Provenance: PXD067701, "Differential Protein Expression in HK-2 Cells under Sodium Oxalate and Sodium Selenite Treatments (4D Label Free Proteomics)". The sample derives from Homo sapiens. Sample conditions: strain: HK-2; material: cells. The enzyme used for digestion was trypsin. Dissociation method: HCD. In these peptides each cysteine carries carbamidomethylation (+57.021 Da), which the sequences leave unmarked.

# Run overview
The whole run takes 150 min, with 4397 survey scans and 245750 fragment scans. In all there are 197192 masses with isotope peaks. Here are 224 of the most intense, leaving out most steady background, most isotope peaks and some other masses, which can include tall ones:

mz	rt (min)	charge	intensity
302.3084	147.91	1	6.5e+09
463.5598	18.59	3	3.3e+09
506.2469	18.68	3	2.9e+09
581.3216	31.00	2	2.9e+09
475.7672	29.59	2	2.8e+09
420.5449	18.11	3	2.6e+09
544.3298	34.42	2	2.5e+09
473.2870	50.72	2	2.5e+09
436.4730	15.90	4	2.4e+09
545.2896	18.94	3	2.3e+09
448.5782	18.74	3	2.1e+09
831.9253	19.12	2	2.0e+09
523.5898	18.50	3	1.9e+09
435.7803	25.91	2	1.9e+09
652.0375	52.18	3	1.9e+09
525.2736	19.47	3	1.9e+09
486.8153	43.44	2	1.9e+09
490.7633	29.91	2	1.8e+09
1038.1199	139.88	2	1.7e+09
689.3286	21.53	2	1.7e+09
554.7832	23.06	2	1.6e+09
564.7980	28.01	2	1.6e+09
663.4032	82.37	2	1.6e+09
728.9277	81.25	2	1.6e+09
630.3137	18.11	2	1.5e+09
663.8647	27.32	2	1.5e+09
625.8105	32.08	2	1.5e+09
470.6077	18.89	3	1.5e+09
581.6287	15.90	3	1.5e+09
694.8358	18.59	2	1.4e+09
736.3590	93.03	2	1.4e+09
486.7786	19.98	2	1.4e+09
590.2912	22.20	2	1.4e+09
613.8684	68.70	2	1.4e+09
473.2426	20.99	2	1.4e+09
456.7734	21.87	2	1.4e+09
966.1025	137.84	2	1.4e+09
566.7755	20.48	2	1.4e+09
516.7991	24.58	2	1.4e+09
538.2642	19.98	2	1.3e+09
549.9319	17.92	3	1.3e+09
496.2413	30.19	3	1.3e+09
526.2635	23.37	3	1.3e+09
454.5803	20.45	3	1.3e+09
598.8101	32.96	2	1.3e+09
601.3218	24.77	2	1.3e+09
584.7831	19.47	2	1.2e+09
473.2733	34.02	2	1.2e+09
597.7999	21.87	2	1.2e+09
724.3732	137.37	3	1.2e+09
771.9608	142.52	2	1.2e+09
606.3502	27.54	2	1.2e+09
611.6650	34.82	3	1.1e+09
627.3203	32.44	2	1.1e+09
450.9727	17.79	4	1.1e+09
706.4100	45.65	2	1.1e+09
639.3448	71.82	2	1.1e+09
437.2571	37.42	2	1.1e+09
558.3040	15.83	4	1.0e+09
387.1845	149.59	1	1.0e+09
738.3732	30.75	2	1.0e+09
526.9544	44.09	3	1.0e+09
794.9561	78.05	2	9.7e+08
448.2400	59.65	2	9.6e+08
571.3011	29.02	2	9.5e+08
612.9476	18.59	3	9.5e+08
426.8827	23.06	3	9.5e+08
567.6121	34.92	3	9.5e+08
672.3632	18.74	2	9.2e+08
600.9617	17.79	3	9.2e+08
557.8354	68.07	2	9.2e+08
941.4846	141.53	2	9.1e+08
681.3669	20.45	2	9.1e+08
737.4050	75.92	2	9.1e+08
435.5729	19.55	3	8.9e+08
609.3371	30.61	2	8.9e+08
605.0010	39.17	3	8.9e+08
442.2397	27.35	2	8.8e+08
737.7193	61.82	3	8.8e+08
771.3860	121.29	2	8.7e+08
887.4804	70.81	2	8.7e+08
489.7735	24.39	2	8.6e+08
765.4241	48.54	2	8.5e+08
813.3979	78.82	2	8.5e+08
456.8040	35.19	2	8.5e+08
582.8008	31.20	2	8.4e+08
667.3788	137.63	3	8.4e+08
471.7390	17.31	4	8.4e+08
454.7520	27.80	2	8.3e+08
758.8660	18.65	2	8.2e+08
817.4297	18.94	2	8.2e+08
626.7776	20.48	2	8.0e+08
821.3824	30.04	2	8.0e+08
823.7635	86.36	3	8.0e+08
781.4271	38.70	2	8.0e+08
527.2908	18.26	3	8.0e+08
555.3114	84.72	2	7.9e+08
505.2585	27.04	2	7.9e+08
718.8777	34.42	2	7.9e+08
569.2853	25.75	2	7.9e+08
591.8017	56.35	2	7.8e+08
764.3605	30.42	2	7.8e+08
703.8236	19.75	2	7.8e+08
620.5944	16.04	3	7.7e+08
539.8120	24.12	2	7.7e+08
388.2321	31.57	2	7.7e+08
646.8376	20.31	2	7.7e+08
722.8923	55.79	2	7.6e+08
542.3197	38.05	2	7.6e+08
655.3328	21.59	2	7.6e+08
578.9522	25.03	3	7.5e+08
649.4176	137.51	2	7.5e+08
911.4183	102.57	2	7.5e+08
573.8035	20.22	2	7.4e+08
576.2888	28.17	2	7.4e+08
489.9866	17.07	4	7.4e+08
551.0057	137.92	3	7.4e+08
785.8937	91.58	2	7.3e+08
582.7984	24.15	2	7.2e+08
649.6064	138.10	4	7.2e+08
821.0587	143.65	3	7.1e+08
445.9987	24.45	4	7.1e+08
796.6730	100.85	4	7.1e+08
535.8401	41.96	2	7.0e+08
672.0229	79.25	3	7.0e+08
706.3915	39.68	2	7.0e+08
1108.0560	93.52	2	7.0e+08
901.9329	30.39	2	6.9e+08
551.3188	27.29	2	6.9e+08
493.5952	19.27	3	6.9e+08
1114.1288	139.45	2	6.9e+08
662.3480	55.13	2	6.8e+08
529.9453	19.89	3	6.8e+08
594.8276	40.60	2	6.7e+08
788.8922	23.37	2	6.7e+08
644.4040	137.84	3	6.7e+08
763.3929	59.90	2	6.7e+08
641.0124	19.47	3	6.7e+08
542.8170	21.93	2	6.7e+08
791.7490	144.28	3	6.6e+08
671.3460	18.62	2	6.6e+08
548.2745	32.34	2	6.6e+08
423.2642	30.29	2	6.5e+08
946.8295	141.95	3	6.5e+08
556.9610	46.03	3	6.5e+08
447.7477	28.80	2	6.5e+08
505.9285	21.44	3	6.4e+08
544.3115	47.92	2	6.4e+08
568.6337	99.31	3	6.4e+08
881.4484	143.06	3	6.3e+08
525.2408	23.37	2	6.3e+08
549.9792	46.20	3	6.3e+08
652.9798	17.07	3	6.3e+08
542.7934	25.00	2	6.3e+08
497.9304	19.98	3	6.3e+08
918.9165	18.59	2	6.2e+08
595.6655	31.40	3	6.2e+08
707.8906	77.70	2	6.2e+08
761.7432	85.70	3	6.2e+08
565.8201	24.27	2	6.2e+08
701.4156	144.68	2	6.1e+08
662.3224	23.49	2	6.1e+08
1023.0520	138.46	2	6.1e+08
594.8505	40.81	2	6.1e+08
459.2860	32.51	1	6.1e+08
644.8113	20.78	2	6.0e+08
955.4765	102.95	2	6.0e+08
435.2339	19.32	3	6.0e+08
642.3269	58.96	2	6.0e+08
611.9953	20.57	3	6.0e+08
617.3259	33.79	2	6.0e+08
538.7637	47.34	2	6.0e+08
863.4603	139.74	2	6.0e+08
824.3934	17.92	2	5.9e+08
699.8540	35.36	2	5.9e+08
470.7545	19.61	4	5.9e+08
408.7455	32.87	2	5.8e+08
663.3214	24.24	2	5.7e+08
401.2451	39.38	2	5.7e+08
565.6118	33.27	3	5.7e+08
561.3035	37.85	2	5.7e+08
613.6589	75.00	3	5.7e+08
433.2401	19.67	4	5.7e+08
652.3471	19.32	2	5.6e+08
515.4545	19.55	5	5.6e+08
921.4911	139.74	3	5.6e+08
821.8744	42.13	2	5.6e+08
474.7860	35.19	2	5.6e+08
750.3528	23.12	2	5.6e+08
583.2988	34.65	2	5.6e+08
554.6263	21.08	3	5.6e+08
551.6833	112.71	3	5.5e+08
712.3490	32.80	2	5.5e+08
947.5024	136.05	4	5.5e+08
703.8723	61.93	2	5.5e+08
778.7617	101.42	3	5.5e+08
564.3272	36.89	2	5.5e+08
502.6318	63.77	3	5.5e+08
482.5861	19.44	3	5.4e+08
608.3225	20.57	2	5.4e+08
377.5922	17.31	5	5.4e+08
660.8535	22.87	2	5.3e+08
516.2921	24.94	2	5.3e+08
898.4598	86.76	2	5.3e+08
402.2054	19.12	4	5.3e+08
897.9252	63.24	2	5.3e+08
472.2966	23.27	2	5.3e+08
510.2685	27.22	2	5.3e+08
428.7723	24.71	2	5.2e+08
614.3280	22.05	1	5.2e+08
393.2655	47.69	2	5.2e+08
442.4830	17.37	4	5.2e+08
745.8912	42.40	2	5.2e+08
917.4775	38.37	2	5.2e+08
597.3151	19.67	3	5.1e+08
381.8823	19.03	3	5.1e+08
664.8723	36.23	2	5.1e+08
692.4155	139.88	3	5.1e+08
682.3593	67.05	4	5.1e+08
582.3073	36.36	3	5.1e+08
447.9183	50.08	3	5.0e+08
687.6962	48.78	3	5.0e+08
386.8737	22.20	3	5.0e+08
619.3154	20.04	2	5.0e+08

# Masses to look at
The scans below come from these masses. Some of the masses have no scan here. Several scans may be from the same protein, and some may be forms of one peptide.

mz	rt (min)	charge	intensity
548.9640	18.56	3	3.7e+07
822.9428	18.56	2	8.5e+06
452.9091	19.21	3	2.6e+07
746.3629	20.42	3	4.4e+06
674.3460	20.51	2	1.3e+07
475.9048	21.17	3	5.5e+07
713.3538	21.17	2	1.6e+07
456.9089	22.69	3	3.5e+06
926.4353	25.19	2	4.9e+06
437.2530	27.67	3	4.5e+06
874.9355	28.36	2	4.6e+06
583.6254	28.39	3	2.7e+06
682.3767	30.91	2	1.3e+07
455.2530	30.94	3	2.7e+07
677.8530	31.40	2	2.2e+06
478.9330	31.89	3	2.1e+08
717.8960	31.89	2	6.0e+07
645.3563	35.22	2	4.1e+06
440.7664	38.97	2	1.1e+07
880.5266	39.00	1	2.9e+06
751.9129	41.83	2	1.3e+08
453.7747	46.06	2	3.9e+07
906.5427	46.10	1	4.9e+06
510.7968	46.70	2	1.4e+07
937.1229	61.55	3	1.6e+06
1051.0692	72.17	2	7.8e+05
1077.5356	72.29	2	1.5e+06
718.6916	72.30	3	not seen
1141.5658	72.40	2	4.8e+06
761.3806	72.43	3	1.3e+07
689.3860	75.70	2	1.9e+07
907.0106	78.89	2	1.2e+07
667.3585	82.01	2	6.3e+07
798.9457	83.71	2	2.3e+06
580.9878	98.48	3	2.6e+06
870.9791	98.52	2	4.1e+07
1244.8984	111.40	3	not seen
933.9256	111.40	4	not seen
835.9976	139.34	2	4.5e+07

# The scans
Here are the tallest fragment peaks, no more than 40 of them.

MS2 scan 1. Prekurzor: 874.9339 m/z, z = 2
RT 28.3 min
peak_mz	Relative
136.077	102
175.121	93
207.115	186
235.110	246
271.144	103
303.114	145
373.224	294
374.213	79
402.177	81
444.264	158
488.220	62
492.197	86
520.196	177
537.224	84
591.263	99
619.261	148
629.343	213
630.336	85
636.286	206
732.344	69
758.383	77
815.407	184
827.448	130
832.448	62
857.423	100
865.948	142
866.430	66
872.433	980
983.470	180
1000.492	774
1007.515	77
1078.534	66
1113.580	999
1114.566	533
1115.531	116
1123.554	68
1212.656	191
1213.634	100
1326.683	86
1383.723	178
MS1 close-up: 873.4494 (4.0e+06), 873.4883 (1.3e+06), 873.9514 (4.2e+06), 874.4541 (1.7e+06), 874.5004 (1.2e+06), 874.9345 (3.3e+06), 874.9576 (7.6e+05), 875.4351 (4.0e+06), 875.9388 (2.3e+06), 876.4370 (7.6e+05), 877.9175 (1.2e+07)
Explained peaks: 175.121 is y1 +R | 373.224 is y3 +PT | 444.264 is y4 +A | 629.343 is y6 +GQ | 758.383 is y7 +E | 815.407 is y8 +G | 872.433 is y9 +G | 1000.492 is y10 +Q | 1113.580 is y11 +L | 1212.656 is y12 +V | 1326.683 is y13 +N | 1383.723 is y14 +G | 235.110 is b2 +AY | 537.224 is b5 +MGN | 636.286 is b6 +V | 983.470 is y10-NH3 | 520.196 is b5-NH3 | 619.261 is b6-NH3 | 732.344 is b7-NH3 | 207.115 is a2 | 866.430 is prec-NH3²⁺ | 271.144 is int(GNV) | 303.114 is int(MGN) | 136.077 is imm. Y
Leading candidate: AYMGNVLQGGEGQAPTR [99%]
From: Acetyl-CoA acetyltransferase, mitochondrial (ACAT1, P24752)

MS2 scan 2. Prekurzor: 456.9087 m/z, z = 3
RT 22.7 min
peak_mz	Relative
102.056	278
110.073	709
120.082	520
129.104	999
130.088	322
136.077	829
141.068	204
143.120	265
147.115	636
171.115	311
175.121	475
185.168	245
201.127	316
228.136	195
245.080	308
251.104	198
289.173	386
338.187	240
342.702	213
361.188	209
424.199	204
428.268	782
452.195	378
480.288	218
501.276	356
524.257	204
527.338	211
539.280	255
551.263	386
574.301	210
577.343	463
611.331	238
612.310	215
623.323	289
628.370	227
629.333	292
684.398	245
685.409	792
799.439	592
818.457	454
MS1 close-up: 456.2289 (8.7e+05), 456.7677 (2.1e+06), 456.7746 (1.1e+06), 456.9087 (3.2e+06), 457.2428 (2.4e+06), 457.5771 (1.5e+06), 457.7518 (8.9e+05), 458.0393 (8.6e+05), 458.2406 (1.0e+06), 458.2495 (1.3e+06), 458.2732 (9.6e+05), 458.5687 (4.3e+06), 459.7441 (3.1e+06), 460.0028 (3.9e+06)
Explained peaks: 147.115 is y1 +K | 480.288 is y4 +FSV | 577.343 is y5 +P | 289.173 is y5²⁺ | 818.457 is y8 +PGS | 452.195 is b4 | 551.263 is b5 +V | 129.104 is y1-H2O | 130.088 is y1-NH3 | 424.199 is a4 | 110.073 is imm. H | 120.082 is imm. F
Leading candidate: ADQHVPGSPFSVK [90%]
From: Filamin-A (FLNA, P21333)

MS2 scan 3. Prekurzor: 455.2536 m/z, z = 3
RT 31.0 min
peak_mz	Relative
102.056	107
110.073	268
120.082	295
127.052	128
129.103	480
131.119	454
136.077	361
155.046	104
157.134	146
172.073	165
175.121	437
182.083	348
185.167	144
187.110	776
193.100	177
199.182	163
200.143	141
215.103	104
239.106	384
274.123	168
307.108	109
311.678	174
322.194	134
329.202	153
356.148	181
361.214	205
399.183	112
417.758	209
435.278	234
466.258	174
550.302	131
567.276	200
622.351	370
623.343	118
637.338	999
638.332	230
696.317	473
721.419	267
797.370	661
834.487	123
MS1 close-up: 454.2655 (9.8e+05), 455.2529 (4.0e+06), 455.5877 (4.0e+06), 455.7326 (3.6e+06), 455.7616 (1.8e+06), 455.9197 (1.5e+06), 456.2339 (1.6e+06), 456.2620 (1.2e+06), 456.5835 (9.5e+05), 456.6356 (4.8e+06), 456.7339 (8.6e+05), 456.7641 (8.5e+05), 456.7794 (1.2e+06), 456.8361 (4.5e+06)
Explained peaks: 175.121 is y1 +R | 329.202 is y3 +GP | 466.258 is y4 +H | 622.351 is y6 +GV | 311.678 is y6²⁺ | 721.419 is y7 +V | 361.214 is y7²⁺ | 417.758 is y8²⁺ +L | 172.073 is b2 +GN | 155.046 is b2-NH3 | 110.073 is imm. H
Leading candidate: GNNMLLVGVHGPR [99%]
From: Filamin-A (FLNA, P21333)

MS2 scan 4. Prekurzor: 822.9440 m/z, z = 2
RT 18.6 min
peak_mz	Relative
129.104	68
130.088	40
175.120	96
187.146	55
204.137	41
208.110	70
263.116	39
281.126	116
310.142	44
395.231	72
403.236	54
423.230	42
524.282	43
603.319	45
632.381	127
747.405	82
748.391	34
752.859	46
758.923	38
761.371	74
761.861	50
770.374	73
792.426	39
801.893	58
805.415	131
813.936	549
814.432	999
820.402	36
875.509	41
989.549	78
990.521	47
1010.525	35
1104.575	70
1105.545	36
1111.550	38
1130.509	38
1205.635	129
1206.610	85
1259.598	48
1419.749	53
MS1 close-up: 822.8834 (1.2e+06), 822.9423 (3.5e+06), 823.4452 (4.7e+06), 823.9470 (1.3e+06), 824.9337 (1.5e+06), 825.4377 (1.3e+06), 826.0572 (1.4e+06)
Explained peaks: 175.120 is y1 +R | 632.381 is y6 | 747.405 is y7 +D | 875.509 is y8 +K | 989.549 is y9 +N | 1104.575 is y10 +D | 1205.635 is y11 +T | 603.319 is y11²⁺ | 1419.749 is y13 +TI | 758.923 is y14²⁺ +P | 770.374 is b7 | 208.110 is b2-H2O | 310.142 is b3-NH3 | 423.230 is b4-NH3 | 524.282 is b5-NH3 | 813.936 is prec-H2O²⁺ | 814.432 is prec-NH3²⁺
Leading candidate: QPTITDNKDGTVTVR [99%]
From: Filamin-A (FLNA, P21333)

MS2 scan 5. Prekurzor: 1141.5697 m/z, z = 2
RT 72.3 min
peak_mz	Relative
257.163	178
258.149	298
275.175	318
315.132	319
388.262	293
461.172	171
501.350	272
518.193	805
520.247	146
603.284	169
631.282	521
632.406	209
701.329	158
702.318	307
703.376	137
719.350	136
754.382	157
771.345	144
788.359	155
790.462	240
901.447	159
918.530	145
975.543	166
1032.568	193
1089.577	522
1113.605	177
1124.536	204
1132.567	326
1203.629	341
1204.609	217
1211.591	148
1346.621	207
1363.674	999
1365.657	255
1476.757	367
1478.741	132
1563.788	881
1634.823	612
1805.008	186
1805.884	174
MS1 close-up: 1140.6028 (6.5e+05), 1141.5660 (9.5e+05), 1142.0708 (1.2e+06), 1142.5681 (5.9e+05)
Explained peaks: 275.175 is y2 +QK | 388.262 is y3 +I | 501.350 is y4 +L | 790.462 is y7 +SAM | 918.530 is y9 +GA | 975.543 is y10 +G | 1032.568 is y11 +G | 1089.577 is y12 +G | 1203.629 is y13 +N | 1363.674 is y14 +C | 1476.757 is y15 +I | 1563.788 is y16 +S | 1634.823 is y17 +A | 315.132 is b3 +QGE | 719.350 is b7 | 257.163 is y2-H2O | 258.149 is y2-NH3 | 1346.621 is y14-NH3 | 461.172 is b4-NH3 | 518.193 is b5-NH3 | 631.282 is b6-NH3 | 701.329 is b7-H2O | 702.318 is b7-NH3 | 788.359 is b8-H2O | 901.447 is b9-H2O | 1132.567 is prec-H2O²⁺
Leading candidate: QGEYGLASICNGGGGASAMLIQK [99%]
From: Acetyl-CoA acetyltransferase, mitochondrial (ACAT1, P24752)

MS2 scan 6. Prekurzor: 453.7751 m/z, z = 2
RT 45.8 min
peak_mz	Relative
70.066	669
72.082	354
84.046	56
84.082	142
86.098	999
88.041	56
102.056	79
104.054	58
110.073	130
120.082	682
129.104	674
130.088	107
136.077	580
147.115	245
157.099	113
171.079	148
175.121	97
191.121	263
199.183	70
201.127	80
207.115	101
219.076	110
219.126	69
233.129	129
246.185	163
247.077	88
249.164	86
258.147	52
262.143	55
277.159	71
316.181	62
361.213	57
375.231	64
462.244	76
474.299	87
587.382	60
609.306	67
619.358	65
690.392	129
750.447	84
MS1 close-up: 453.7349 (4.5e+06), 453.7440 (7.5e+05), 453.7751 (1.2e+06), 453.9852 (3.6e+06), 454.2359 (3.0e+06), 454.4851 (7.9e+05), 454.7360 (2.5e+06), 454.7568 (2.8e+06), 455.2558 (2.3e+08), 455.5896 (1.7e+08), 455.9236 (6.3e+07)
Explained peaks: 147.115 is y1 +K | 246.185 is y2 +V | 361.213 is y3 +D | 474.299 is y4 +I | 587.382 is y5 +L | 750.447 is y6 +Y | 157.099 is b2 +GV | 130.088 is y1-NH3 | 129.104 is a2 | 249.164 is int(YL-CO) | 277.159 is int(YL) | 72.082 is imm. V | 84.082 is imm. K-NH3 | 86.098 is imm. L/I | 88.041 is imm. D | 136.077 is imm. Y
Leading candidate: GVYLIDVK [99%]
From: Filamin-A (FLNA, P21333)

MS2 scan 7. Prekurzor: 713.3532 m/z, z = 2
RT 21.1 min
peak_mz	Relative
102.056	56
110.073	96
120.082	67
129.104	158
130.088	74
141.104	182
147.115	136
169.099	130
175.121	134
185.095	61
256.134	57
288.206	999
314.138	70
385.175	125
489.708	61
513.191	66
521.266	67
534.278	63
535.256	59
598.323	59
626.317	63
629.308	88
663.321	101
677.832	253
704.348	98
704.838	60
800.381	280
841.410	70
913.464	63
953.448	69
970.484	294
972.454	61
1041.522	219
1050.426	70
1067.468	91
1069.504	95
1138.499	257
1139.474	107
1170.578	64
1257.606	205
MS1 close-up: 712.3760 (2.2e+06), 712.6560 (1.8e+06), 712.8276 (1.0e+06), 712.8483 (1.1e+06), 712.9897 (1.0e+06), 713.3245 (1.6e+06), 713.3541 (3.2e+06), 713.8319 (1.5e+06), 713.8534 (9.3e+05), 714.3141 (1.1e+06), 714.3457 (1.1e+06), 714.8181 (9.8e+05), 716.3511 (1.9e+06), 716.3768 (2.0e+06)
Explained peaks: 175.121 is y1 +R | 288.206 is y2 +I | 534.278 is y4 +MD | 663.321 is y5 +E | 800.381 is y6 +H | 913.464 is y7 +L | 970.484 is y8 +G | 1041.522 is y9 +A | 521.266 is y9²⁺ | 1170.578 is y10 +E | 1257.606 is y11 +S | 629.308 is y11²⁺ | 677.832 is y12²⁺ +P | 169.099 is b2 +AP | 256.134 is b3 +S | 385.175 is b4 +E | 626.317 is b7 +AGL | 1138.499 is b11 | 953.448 is y8-NH3 | 141.104 is a2 | 598.323 is a7 | 704.348 is prec-H2O²⁺ | 704.838 is prec-NH3²⁺ | 185.095 is int(PS) | 314.138 is int(PSE) | 102.056 is imm. E | 110.073 is imm. H
Leading candidate: APSEAGLHEMDIR [99%]
From: Filamin-A (FLNA, P21333)

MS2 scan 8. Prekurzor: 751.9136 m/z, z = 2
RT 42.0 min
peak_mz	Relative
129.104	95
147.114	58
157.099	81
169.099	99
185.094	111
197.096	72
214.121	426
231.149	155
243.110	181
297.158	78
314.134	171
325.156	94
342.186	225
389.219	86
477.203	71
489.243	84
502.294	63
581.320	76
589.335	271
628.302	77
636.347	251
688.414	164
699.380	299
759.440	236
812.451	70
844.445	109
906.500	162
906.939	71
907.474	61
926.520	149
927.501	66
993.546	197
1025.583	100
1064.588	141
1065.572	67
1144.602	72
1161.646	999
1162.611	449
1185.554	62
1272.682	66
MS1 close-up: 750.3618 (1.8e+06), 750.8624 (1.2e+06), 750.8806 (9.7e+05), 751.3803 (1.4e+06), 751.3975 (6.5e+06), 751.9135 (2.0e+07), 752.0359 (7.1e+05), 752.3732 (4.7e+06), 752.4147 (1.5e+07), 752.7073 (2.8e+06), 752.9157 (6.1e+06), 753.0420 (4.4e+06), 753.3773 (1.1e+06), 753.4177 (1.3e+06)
Explained peaks: 147.114 is y1 +K | 389.219 is y4 +NGA | 502.294 is y5 +L | 589.335 is y6 +S | 688.414 is y7 +V | 759.440 is y8 +A | 906.500 is y9 +F | 993.546 is y10 +S | 1064.588 is y11 +A | 1161.646 is y12 +P | 581.320 is y12²⁺ | 214.121 is b2 +VN | 342.186 is b3 +Q | 129.104 is y1-H2O | 1144.602 is y12-NH3 | 1272.682 is y13-NH3 | 636.347 is y13-H2O²⁺ | 197.096 is b2-NH3 | 325.156 is b3-NH3 | 169.099 is int(PA) | 243.110 is int(NQ) | 297.158 is int(QPA)
Leading candidate: VNQPASFAVSLNGAK [99%]
From: Filamin-A (FLNA, P21333)

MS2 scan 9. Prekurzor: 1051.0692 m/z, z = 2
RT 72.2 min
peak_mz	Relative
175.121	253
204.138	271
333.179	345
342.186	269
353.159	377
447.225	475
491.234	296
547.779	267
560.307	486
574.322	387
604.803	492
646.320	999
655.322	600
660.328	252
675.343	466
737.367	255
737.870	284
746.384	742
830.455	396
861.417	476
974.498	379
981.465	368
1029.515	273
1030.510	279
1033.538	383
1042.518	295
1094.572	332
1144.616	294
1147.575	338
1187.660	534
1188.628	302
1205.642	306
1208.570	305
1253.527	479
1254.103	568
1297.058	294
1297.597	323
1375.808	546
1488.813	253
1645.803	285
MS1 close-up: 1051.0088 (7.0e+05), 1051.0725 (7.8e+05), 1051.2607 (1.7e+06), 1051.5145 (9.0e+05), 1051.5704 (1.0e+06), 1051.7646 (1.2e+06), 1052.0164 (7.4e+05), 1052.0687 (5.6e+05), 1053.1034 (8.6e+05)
Explained peaks: none
Leading candidate: not identified

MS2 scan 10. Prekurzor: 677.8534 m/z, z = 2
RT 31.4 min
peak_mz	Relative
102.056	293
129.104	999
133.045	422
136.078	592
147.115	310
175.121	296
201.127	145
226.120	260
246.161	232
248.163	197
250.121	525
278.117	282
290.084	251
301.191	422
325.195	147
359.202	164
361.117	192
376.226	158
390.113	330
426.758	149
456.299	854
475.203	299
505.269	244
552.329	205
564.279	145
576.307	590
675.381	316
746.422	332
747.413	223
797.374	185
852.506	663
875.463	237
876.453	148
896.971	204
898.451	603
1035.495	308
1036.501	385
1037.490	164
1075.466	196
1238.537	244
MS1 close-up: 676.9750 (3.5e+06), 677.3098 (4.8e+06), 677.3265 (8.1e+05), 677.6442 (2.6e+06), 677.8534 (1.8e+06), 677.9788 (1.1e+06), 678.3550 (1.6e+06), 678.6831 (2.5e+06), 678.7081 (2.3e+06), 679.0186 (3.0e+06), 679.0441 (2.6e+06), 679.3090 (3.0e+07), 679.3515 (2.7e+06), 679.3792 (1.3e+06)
Explained peaks: 147.115 is y1 +K | 301.191 is y3 +PG | 852.506 is y8 | 426.758 is y8²⁺ | 390.113 is b4 | 129.104 is y1-H2O | 1036.501 is b10-H2O | 1037.490 is b10-NH3 | 133.045 is imm. C(cam)
Leading candidate: DCGGLPQVVQPGK [65%]
From: Protein NDRG3 (NDRG3, Q9UGV2), if the peptide is right

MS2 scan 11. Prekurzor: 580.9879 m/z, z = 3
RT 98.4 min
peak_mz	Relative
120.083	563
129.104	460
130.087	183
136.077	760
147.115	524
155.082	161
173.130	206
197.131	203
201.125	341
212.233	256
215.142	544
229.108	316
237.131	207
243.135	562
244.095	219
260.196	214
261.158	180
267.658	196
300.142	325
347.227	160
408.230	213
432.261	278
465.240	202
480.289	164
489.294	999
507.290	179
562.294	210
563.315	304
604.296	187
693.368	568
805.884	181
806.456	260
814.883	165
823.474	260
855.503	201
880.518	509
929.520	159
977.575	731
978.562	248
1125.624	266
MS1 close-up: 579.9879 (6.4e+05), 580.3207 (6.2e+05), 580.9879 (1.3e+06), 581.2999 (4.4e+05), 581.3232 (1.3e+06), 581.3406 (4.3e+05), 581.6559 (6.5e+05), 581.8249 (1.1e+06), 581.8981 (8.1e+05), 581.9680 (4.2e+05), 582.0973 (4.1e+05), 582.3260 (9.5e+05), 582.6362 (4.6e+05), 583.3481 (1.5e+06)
Explained peaks: 147.115 is y1 +K | 260.196 is y2 +I | 347.227 is y3 +S | 880.518 is y8 | 977.575 is y9 +P | 489.294 is y9²⁺ | 201.125 is b2 +VT | 465.240 is b4 +YT | 562.294 is b5 +P | 129.104 is y1-H2O | 130.087 is y1-NH3 | 806.456 is y7-NH3 | 480.289 is y9-H2O²⁺ | 173.130 is a2 | 155.082 is int(PG) | 300.142 is int(PMA) | 136.077 is imm. Y
Leading candidate: VTYTPMAPGSYLISIK [99%]
From: Filamin-A (FLNA, P21333)

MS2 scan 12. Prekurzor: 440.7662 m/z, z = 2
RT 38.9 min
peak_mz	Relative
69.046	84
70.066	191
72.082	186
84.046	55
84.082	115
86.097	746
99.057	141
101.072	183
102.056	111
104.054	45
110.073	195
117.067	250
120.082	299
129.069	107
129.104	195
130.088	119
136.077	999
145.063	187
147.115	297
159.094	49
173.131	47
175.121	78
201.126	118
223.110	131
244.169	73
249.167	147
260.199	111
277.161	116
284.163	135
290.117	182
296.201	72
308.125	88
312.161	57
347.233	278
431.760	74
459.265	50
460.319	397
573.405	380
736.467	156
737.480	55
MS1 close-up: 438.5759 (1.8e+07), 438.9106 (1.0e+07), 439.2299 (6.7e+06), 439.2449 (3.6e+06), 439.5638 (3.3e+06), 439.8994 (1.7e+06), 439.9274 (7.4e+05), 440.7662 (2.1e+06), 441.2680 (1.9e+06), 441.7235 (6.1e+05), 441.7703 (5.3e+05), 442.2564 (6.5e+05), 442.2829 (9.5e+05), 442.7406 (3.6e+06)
Relative to scan 11, this peptide measures about 860.42 Da lighter. Recurring here: that scan's y1, y2 and y3.
Explained peaks: 147.115 is y1 +K | 260.199 is y2 +I | 347.233 is y3 +S | 460.319 is y4 +I | 573.405 is y5 +L | 736.467 is y6 +Y | 145.063 is b2 +GS | 308.125 is b3 +Y | 129.104 is y1-H2O | 130.088 is y1-NH3 | 290.117 is b3-H2O | 117.067 is a2 | 431.760 is prec-H2O²⁺ | 173.131 is int(IS-CO) | 201.126 is int(IS) | 277.161 is int(YL) | 84.082 is imm. K-NH3 | 86.097 is imm. L/I | 136.077 is imm. Y
Leading candidate: GSYLISIK [99%]
From: Filamin-A (FLNA, P21333)

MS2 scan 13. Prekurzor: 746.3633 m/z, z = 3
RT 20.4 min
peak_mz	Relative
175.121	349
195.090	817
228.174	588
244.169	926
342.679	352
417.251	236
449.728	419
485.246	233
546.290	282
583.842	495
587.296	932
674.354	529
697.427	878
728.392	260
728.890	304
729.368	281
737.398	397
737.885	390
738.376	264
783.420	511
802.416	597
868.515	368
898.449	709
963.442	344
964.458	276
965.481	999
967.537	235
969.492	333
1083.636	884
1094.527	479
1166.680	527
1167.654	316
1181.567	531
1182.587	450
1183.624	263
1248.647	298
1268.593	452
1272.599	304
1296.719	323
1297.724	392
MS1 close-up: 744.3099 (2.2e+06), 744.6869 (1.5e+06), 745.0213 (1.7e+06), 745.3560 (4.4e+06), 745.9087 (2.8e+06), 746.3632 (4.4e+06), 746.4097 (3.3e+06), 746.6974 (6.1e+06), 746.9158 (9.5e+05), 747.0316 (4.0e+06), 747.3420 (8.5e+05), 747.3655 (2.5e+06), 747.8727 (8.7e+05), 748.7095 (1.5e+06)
Explained peaks: 175.121 is y1 +R | 417.251 is y3 +LE | 546.290 is y4 +E | 674.354 is y5 +Q | 802.416 is y6 +Q | 965.481 is y7 +Y | 1094.527 is y8 +E | 1181.567 is y9 +S | 1268.593 is y10 +S | 587.296 is b6 | 342.679 is b7²⁺ +P | 783.420 is b8 +V | 898.449 is b9 +D | 449.728 is b9²⁺ | 969.492 is b10 +A | 485.246 is b10²⁺ | 1272.599 is b13 +SSE
Leading candidate: RQTSGGPVDASSEYQQELER [99%]
From: ATP synthase peripheral stalk subunit F6, mitochondrial (ATP5PF, P18859)

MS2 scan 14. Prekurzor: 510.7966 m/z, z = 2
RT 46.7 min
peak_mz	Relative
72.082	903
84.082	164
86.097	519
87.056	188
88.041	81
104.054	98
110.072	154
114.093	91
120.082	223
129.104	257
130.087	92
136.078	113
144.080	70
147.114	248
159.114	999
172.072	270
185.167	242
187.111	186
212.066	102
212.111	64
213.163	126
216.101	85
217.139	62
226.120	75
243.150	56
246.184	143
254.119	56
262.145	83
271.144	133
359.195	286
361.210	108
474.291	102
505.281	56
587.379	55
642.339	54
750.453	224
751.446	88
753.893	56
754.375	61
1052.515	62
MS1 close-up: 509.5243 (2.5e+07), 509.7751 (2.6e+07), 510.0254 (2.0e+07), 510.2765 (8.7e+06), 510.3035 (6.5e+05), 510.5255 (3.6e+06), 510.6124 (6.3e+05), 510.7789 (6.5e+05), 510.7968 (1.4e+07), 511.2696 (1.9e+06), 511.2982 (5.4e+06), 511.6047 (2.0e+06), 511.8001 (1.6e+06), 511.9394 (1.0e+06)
Compared with scan 6, the neutral mass is about 114.04 Da heavier. The peaks in common include that scan's y1, y2, y3, y4, y5 and y6. Shifted by that mass: scan 6's b2 to 271.144 (b3 here).
Explained peaks: 147.114 is y1 +K | 246.184 is y2 +V | 361.210 is y3 +D | 474.291 is y4 +I | 587.379 is y5 +L | 750.453 is y6 +Y | 172.072 is b2 +NG | 271.144 is b3 +V | 129.104 is y1-H2O | 130.087 is y1-NH3 | 254.119 is b3-NH3 | 87.056 is a1 | 144.080 is a2 | 243.150 is a3 | 72.082 is imm. V | 84.082 is imm. K-NH3 | 86.097 is imm. L/I | 88.041 is imm. D | 136.078 is imm. Y
Leading candidate: NGVYLIDVK [99%]
From: Filamin-A (FLNA, P21333)

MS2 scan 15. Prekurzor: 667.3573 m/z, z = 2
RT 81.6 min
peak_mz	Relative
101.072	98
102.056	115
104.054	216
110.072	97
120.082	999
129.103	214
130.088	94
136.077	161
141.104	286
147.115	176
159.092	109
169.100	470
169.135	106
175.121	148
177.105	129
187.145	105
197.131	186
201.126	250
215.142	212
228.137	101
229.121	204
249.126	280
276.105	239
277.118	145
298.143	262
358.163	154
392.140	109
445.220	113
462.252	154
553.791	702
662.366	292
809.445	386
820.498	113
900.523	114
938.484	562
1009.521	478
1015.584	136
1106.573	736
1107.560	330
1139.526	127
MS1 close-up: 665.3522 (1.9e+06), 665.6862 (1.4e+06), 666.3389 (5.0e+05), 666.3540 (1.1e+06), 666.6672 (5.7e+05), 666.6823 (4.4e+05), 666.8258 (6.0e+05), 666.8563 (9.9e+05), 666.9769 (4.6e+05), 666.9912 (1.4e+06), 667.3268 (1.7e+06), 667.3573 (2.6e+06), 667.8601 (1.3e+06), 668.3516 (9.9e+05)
Explained peaks: 175.121 is y1 +R | 462.252 is y3 +WT | 662.366 is y5 +SI | 809.445 is y6 +F | 938.484 is y7 +E | 1009.521 is y8 +A | 1106.573 is y9 +P | 553.791 is y9²⁺ | 228.137 is b3 +AGV | 445.220 is y3-NH3 | 101.072 is a2 | 141.104 is int(PA-CO) | 169.100 is int(PA) | 169.135 is int(VP-CO) | 197.131 is int(VP) | 201.126 is int(SI) | 298.143 is int(PAE) | 102.056 is imm. E | 120.082 is imm. F | 159.092 is imm. W
Leading candidate: AGVPAEFSIWTR [99%]
From: Filamin-A (FLNA, P21333) (or a close relative)

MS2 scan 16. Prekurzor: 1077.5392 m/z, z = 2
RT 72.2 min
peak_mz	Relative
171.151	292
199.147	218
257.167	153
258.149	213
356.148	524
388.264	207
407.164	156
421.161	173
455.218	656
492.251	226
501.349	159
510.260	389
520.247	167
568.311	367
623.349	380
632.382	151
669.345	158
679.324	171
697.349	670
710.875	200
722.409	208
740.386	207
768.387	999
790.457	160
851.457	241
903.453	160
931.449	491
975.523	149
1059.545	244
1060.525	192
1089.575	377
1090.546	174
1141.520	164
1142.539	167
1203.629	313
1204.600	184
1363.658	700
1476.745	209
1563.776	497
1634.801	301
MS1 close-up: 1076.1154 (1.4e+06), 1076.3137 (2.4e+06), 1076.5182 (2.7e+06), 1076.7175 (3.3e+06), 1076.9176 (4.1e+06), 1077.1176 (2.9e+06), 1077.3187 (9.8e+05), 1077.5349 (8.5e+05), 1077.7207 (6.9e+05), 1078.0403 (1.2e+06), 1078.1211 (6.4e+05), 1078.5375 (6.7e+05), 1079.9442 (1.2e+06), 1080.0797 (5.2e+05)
Compared with scan 5, this peptide measures about 128.06 Da lighter. The peaks in common include scan 5's y7, y10, y12, y13, y14, y15, y16 and y17.
Explained peaks: 388.264 is y3 +IQK | 501.349 is y4 +L | 632.382 is y5 +M | 790.457 is y7 +SA | 975.523 is y10 +GGA | 1089.575 is y12 +GG | 1203.629 is y13 +N | 1363.658 is y14 +C | 1476.745 is y15 +I | 1563.776 is y16 +S | 1634.801 is y17 +A | 407.164 is b4 | 520.247 is b5 +L | 258.149 is y2-NH3 | 492.251 is a5
Leading candidate: GEYGLASICNGGGGASAMLIQK [99%]
From: Acetyl-CoA acetyltransferase, mitochondrial (ACAT1, P24752)

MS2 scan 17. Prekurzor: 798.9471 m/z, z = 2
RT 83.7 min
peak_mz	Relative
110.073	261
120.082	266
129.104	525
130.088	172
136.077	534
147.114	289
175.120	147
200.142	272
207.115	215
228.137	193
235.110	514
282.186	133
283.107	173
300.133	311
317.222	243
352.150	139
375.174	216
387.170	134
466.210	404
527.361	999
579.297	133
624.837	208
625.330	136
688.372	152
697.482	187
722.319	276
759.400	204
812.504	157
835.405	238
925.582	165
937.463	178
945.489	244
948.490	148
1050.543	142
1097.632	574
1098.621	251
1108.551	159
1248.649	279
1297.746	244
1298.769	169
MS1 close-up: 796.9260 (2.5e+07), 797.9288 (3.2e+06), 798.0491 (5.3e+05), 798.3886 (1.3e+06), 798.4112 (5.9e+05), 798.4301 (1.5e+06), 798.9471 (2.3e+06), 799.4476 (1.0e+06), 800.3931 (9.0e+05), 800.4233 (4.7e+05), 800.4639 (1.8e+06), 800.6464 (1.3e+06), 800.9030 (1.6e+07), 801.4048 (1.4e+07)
Explained peaks: 147.114 is y1 +K | 317.222 is y3 +AV | 527.361 is y5 +PI | 812.504 is y8 +DGI | 925.582 is y9 +L | 1097.632 is y11 +GD | 1297.746 is y13 +SL | 300.133 is b3 +NGQ | 387.170 is b4 +S | 129.104 is y1-H2O | 130.088 is y1-NH3 | 283.107 is b3-NH3 | 282.186 is int(PIA)
Leading candidate: NGQSLGDLDGIPIAVK [90%]
From: Glutamyl-tRNA(Gln) amidotransferase subunit A, mitochondrial (QRSL1, Q9H0R6)

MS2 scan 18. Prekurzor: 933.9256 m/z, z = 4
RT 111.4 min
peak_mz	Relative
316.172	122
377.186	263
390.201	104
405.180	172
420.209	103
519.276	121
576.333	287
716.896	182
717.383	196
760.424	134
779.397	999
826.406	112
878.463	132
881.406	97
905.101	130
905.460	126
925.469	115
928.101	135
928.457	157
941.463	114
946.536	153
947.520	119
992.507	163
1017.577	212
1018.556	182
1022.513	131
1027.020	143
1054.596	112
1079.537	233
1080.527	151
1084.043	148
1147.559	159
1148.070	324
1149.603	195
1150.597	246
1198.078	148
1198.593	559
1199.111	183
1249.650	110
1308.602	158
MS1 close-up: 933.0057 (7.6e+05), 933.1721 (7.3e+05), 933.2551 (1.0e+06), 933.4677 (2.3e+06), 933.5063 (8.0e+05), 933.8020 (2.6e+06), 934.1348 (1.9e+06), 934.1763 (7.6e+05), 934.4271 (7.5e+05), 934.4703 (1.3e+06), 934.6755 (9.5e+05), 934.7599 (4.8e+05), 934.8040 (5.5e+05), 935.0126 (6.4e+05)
Explained peaks: 420.209 is y3 +MNR | 519.276 is y4 +V | 779.397 is y6 +PY | 390.201 is y6²⁺ | 878.463 is y7 +V | 992.507 is y8 +N | 1079.537 is y9 +S | 316.172 is b3 +AIM
Leading candidate: AIMMASQSLMCGHQDVMVAGGMESMSNVPYVMNR [60%]
From: Acetyl-CoA acetyltransferase, mitochondrial (ACAT1, P24752), if the peptide is right

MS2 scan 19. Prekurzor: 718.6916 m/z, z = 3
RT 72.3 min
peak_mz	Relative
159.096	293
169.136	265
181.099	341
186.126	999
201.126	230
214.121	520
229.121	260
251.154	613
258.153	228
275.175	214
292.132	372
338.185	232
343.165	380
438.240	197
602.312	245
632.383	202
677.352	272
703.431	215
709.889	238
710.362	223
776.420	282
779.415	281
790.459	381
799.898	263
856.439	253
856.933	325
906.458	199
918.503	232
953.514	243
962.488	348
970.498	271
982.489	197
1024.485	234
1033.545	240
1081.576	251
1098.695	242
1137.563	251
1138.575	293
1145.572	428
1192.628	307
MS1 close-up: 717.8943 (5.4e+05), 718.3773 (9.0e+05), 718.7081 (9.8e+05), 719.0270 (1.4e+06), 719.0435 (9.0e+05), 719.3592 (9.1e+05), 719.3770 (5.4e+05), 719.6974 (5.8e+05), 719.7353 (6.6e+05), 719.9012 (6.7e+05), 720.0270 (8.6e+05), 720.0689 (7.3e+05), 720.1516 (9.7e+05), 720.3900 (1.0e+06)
Explained peaks: 275.175 is y2 +QK | 632.383 is y5 +MLI | 703.431 is y6 +A | 790.459 is y7 +S | 918.503 is y9 +GA | 602.312 is y13²⁺
Leading candidate: GEYGLASICNGGGGASAMLIQK [90%]
From: Acetyl-CoA acetyltransferase, mitochondrial (ACAT1, P24752)

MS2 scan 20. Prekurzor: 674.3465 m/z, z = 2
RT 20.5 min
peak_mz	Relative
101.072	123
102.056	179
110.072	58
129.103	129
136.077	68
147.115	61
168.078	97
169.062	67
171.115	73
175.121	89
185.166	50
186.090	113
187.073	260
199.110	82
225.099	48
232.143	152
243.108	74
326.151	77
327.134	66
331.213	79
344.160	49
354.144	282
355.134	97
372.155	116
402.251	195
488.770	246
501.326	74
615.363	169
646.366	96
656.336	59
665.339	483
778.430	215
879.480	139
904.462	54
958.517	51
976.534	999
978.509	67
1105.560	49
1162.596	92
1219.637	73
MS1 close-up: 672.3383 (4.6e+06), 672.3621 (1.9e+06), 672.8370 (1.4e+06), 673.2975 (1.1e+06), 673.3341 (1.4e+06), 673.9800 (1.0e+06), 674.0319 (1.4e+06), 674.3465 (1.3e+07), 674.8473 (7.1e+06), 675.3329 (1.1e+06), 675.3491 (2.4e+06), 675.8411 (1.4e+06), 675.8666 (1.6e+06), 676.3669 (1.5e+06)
Explained peaks: 175.121 is y1 +R | 232.143 is y2 +G | 331.213 is y3 +V | 402.251 is y4 +A | 615.363 is y6 +NV | 778.430 is y7 +Y | 879.480 is y8 +T | 976.534 is y9 +P | 488.770 is y9²⁺ | 1162.596 is y11 +GE | 186.090 is b2 +QG | 243.108 is b3 +G | 372.155 is b4 +E | 958.517 is y9-H2O | 168.078 is b2-H2O | 169.062 is b2-NH3 | 225.099 is b3-H2O | 354.144 is b4-H2O | 101.072 is a1 | 344.160 is a4 | 665.339 is prec-H2O²⁺ | 171.115 is int(VA) | 187.073 is int(GE) | 199.110 is int(PT) | 102.056 is imm. E | 136.077 is imm. Y
Leading candidate: QGGEPTYNVAVGR [99%]
From: Profilin-2 (PFN2, P35080)

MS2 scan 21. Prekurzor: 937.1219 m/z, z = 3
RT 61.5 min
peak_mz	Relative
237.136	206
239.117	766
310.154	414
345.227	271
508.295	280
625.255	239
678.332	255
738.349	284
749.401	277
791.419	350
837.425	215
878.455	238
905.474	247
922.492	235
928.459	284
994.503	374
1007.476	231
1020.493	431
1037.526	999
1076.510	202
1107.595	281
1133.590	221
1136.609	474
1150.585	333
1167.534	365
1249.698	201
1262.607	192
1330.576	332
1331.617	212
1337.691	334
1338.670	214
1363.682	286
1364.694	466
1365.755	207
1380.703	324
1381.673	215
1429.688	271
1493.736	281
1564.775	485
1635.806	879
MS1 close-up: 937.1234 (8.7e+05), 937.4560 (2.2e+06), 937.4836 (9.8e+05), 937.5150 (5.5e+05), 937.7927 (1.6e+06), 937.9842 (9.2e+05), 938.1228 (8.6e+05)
Explained peaks: 345.227 is y3 +AVR | 508.295 is y4 +Y | 922.492 is y7 +QDK[Carbamyl] | 1037.526 is y8 +D | 1150.585 is y9 +I | 1380.703 is y11 +TE | 237.136 is b2 +VH | 749.401 is b8 | 878.455 is b9 +E | 1007.476 is b10 +E | 1167.534 is b11 +C | 1330.576 is b12 +Y | 1020.493 is y8-NH3 | 1262.607 is y10-NH3 | 1363.682 is y11-NH3 | 1364.694 is y11-NH3+i
Leading candidate: VHSPSGALEECYVTEIDQDK[Carbamyl]YAVR [40%]
From: Filamin-A (FLNA, P21333), if the peptide is right

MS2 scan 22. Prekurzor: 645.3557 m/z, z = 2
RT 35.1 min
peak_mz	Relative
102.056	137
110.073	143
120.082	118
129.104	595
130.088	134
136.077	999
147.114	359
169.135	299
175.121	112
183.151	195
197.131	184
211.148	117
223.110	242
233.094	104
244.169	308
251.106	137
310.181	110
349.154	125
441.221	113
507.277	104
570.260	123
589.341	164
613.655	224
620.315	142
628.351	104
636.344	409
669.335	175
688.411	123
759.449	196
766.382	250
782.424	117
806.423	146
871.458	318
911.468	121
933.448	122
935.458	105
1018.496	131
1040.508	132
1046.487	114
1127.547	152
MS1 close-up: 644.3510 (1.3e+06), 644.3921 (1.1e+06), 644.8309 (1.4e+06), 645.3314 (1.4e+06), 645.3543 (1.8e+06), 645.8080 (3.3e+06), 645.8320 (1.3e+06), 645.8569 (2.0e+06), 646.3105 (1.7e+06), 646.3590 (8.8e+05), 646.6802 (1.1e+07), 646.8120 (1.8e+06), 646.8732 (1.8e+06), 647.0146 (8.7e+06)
Compared with scan 8, this peptide measures about 213.12 Da lighter. Recurring here: scan 8's y1, y6, y7 and y8.
Explained peaks: 147.114 is y1 +K | 589.341 is y6 | 688.411 is y7 +V | 759.449 is y8 +A | 129.104 is y1-H2O | 130.088 is y1-NH3 | 636.344 is prec-H2O²⁺ | 120.082 is imm. F
Leading candidate: QPASFAVSLNGAK [65%]
From: Filamin-A (FLNA, P21333), if the peptide is right

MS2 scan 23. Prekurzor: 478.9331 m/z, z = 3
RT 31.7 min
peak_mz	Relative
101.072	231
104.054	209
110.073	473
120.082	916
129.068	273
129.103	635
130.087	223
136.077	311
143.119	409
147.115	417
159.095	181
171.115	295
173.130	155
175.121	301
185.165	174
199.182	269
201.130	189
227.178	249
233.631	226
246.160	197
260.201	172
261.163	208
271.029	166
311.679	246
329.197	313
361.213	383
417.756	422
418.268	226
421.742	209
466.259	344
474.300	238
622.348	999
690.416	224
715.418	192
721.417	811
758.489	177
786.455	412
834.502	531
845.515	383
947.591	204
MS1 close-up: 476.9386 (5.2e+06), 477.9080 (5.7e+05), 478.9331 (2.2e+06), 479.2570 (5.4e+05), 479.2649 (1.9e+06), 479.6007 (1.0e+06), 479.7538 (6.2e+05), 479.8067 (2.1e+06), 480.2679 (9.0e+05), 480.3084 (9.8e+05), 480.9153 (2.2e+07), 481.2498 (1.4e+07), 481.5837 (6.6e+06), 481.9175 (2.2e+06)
Relative to scan 3, the neutral mass is about 71.04 Da heavier. The peaks in common include scan 3's y1, y3, y4, y6, y6²⁺, y7, y7²⁺ and y8²⁺.
Explained peaks: 175.121 is y1 +R | 329.197 is y3 +GP | 466.259 is y4 +H | 233.631 is y4²⁺ | 622.348 is y6 +GV | 311.679 is y6²⁺ | 721.417 is y7 +V | 361.213 is y7²⁺ | 834.502 is y8 +L | 417.756 is y8²⁺ | 947.591 is y9 +L | 474.300 is y9²⁺ | 129.068 is b2 +AG | 101.072 is a2 | 199.182 is int(LL-CO) | 227.178 is int(LL) | 104.054 is imm. M | 110.073 is imm. H
Leading candidate: AGNNMLLVGVHGPR [99%]
From: Filamin-A (FLNA, P21333)

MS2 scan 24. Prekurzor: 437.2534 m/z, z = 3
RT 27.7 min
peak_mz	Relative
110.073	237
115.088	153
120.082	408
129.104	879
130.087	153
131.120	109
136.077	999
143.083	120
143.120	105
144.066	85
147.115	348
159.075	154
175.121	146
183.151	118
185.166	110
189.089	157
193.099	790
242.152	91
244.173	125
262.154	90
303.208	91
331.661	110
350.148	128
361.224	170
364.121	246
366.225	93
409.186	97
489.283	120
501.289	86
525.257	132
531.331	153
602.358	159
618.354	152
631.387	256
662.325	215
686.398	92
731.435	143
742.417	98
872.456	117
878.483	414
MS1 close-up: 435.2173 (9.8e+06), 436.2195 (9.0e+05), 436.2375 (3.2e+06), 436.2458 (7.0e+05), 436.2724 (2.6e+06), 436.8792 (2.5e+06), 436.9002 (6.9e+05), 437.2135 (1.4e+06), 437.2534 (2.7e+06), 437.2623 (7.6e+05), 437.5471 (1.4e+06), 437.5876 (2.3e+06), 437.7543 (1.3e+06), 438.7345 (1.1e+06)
Explained peaks: 175.121 is y1 +R | 262.154 is y2 +S | 361.224 is y3 +V | 531.331 is y5 +GL | 878.483 is y8 +PSY | 129.104 is a2 | 120.082 is imm. F | 136.077 is imm. Y
Leading candidate: VGFKPSYGLVSR [85%]
From: Glutamyl-tRNA(Gln) amidotransferase subunit A, mitochondrial (QRSL1, Q9H0R6)

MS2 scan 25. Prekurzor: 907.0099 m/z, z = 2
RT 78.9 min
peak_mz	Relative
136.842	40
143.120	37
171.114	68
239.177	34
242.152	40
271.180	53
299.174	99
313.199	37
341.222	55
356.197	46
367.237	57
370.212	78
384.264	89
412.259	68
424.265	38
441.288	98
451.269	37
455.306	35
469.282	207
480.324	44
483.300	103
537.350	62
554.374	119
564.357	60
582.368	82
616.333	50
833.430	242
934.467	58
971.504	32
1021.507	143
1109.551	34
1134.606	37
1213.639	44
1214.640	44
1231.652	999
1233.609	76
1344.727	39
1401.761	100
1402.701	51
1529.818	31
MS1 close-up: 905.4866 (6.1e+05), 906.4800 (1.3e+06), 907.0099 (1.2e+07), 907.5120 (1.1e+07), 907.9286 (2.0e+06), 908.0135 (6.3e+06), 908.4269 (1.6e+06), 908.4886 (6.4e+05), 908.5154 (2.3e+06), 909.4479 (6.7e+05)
Explained peaks: 833.430 is y7 | 934.467 is y8 +T | 1021.507 is y9 +S | 1134.606 is y10 +I | 1231.652 is y11 +P | 616.333 is y11²⁺ | 1344.727 is y12 +L | 1401.761 is y13 +G | 1529.818 is y15 +GA | 171.114 is b2 +AV | 341.222 is b4 +LG | 412.259 is b5 +A | 469.282 is b6 +G | 582.368 is b7 +L | 1213.639 is y11-H2O | 1214.640 is y11-NH3 | 451.269 is b6-H2O | 564.357 is b7-H2O | 143.120 is a2 | 384.264 is a5 | 441.288 is a6 | 554.374 is a7 | 242.152 is int(LGA) | 299.174 is int(LGAG)
Leading candidate: AVLGAGLPISTPCTTINK [99%]
From: Acetyl-CoA acetyltransferase, mitochondrial (ACAT1, P24752)

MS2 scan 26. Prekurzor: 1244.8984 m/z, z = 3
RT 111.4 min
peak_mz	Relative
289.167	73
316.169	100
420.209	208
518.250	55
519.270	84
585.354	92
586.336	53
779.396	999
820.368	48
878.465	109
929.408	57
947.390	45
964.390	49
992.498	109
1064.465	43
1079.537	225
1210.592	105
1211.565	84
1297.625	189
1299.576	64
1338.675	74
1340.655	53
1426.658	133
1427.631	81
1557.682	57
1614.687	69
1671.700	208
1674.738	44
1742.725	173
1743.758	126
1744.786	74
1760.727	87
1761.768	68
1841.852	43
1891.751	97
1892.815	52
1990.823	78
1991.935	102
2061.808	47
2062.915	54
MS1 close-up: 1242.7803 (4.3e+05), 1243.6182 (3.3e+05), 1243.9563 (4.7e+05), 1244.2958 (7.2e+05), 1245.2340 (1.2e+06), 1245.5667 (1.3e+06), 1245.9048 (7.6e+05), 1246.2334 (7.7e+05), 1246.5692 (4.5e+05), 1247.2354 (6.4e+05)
Explained peaks: 289.167 is y2 +NR | 420.209 is y3 +M | 519.270 is y4 +V | 779.396 is y6 +PY | 878.465 is y7 +V | 992.498 is y8 +N | 1079.537 is y9 +S | 1210.592 is y10 +M | 1297.625 is y11 +S | 1426.658 is y12 +E | 1557.682 is y13 +M | 1614.687 is y14 +G | 1671.700 is y15 +G | 1841.852 is y17 +VA | 316.169 is b3 +AIM | 518.250 is b5 +MA | 820.368 is b8 +SQS | 1760.727 is b16 | 1742.725 is b16-H2O | 1743.758 is b16-NH3
Leading candidate: AIMMASQSLMCGHQDVMVAGGMESMSNVPYVMNR [99%]
From: Acetyl-CoA acetyltransferase, mitochondrial (ACAT1, P24752)

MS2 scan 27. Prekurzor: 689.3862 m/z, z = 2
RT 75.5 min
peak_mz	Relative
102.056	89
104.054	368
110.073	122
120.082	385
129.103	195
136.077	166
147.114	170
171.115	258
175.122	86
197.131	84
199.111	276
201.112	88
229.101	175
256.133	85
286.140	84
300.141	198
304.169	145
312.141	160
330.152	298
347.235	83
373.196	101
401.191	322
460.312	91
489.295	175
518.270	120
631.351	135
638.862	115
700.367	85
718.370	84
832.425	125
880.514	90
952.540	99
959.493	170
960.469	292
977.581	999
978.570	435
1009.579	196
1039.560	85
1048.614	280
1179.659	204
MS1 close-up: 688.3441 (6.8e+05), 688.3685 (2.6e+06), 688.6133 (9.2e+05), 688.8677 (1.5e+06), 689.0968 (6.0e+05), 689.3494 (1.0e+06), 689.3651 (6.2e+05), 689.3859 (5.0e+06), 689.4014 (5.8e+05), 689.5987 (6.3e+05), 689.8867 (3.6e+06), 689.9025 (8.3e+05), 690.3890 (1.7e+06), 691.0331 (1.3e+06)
Compared with scan 11, this peptide measures about 363.18 Da lighter. Shared peaks include that scan's y1, y3, y8, y9 and y9²⁺. Shifted by that mass: that scan's b5 to 199.111 (b2 here).
Explained peaks: 147.114 is y1 +K | 347.235 is y3 +SI | 460.312 is y4 +I | 880.514 is y8 | 977.581 is y9 +P | 489.295 is y9²⁺ | 1048.614 is y10 +A | 1179.659 is y11 +M | 638.862 is y12²⁺ +P | 199.111 is b2 +TP | 330.152 is b3 +M | 401.191 is b4 +A | 129.103 is y1-H2O | 312.141 is b3-H2O | 171.115 is a2 | 373.196 is a4 | 300.141 is int(PMA) | 518.270 is int(PGSYL) | 631.351 is int(PGSYLI) | 104.054 is imm. M | 136.077 is imm. Y
Leading candidate: TPMAPGSYLISIK [99%]
From: Filamin-A (FLNA, P21333)

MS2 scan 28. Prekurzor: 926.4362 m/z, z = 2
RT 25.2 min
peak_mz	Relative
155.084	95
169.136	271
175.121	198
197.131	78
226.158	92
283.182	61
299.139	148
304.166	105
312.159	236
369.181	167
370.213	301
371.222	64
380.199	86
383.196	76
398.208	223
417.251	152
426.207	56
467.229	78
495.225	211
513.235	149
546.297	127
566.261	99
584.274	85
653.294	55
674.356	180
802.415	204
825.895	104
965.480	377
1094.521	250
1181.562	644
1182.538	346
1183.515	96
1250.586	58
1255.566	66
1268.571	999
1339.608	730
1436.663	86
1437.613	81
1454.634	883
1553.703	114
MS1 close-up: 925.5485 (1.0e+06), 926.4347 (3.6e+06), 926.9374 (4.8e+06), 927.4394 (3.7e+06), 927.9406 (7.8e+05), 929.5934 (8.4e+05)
Against scan 13, this peptide measures about 385.21 Da lighter. Shared peaks include that scan's y3, y4, y5, y6, y7, y8, y9 and y10. Moved by the same mass: that scan's b8 to 398.208 (b5 here), b9 to 513.235 (b6 here), b10 to 584.274 (b7 here).
Explained peaks: 175.121 is y1 +R | 304.166 is y2 +E | 417.251 is y3 +L | 546.297 is y4 +E | 674.356 is y5 +Q | 802.415 is y6 +Q | 965.480 is y7 +Y | 1094.521 is y8 +E | 1181.562 is y9 +S | 1268.571 is y10 +S | 1339.608 is y11 +A | 1454.634 is y12 +D | 1553.703 is y13 +V | 825.895 is y14²⁺ +P | 299.139 is b4 | 398.208 is b5 +V | 513.235 is b6 +D | 584.274 is b7 +A | 1250.586 is y10-H2O | 1436.663 is y12-H2O | 1437.613 is y12-NH3 | 380.199 is b5-H2O | 495.225 is b6-H2O | 566.261 is b7-H2O | 653.294 is b8-H2O | 370.213 is a5 | 155.084 is int(GP) | 169.136 is int(PV-CO) | 197.131 is int(PV) | 312.159 is int(PVD) | 369.181 is int(GPVD) | 383.196 is int(PVDA)
Leading candidate: SGGPVDASSEYQQELER [99%]
From: ATP synthase peripheral stalk subunit F6, mitochondrial (ATP5PF, P18859)

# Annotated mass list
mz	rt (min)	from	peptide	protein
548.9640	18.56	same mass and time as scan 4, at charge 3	QPTITDNKDGTVTVR	FLNA
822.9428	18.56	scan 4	QPTITDNKDGTVTVR	FLNA
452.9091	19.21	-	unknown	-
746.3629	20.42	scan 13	RQTSGGPVDASSEYQQELER	ATP5PF
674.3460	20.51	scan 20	QGGEPTYNVAVGR	PFN2
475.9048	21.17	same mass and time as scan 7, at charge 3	APSEAGLHEMDIR	FLNA
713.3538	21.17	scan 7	APSEAGLHEMDIR	FLNA
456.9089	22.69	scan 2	ADQHVPGSPFSVK	FLNA
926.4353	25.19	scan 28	SGGPVDASSEYQQELER	ATP5PF
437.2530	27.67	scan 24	VGFKPSYGLVSR	QRSL1
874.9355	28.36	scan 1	AYMGNVLQGGEGQAPTR	ACAT1
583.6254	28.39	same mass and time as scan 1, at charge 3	AYMGNVLQGGEGQAPTR	ACAT1
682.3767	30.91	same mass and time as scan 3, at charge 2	GNNMLLVGVHGPR	FLNA
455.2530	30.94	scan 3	GNNMLLVGVHGPR	FLNA
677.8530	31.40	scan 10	DCGGLPQVVQPGK (uncertain)	NDRG3, if the peptide is right
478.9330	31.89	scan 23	AGNNMLLVGVHGPR	FLNA
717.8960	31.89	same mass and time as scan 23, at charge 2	AGNNMLLVGVHGPR	FLNA
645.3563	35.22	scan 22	QPASFAVSLNGAK (uncertain)	FLNA, if the peptide is right
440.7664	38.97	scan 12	GSYLISIK	FLNA
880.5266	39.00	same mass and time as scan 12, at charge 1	GSYLISIK	FLNA
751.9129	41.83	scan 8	VNQPASFAVSLNGAK	FLNA
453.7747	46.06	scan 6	GVYLIDVK	FLNA
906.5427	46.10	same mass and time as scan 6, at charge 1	GVYLIDVK	FLNA
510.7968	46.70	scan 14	NGVYLIDVK	FLNA
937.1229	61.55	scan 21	VHSPSGALEECYVTEIDQDK[Carbamyl]YAVR (only a guess)	FLNA, if the peptide is right
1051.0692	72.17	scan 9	unknown	-
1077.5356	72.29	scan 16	GEYGLASICNGGGGASAMLIQK	ACAT1
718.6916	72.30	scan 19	GEYGLASICNGGGGASAMLIQK	ACAT1
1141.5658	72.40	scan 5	QGEYGLASICNGGGGASAMLIQK	ACAT1
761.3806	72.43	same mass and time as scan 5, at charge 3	QGEYGLASICNGGGGASAMLIQK	ACAT1
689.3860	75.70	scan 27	TPMAPGSYLISIK	FLNA
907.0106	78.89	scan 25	AVLGAGLPISTPCTTINK	ACAT1
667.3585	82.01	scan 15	AGVPAEFSIWTR	FLNA (or a close relative)
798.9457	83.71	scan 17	NGQSLGDLDGIPIAVK	QRSL1
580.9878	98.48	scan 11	VTYTPMAPGSYLISIK	FLNA
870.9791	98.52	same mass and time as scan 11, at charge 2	VTYTPMAPGSYLISIK	FLNA
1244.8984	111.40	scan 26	AIMMASQSLMCGHQDVMVAGGMESMSNVPYVMNR	ACAT1
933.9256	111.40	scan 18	AIMMASQSLMCGHQDVMVAGGMESMSNVPYVMNR (uncertain)	ACAT1, if the peptide is right
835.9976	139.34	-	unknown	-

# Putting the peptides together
- Scans 1, 5, 16, 19, 25 and 26: 5 peptides of Acetyl-CoA acetyltransferase, mitochondrial (ACAT1, P24752). These scans cover residues 89-105, 107-124, 132-165 and 404-426 of its 427 residues. Scan 18 may belong here too.
- Scans 2, 3, 4, 6, 7, 8, 11, 12, 14, 15, 23 and 27: 12 peptides of Filamin-A (FLNA, P21333). These scans cover residues 1817-1831, 1833-1845, 2121-2133, 2253-2264, 2347-2361, 2397-2405, 2485-2500 and 2585-2598 of its 2647 residues. 1 of the peptides could also come from a close relative. Scans 21 and 22 may belong here too.
- Scans 13 and 28: 2 peptides of ATP synthase peripheral stalk subunit F6, mitochondrial (ATP5PF, P18859). These scans cover residues 54-73 of its 108 residues.
- Scans 17 and 24: 2 peptides of Glutamyl-tRNA(Gln) amidotransferase subunit A, mitochondrial (QRSL1, Q9H0R6). These scans cover residues 61-76 and 206-217 of its 528 residues.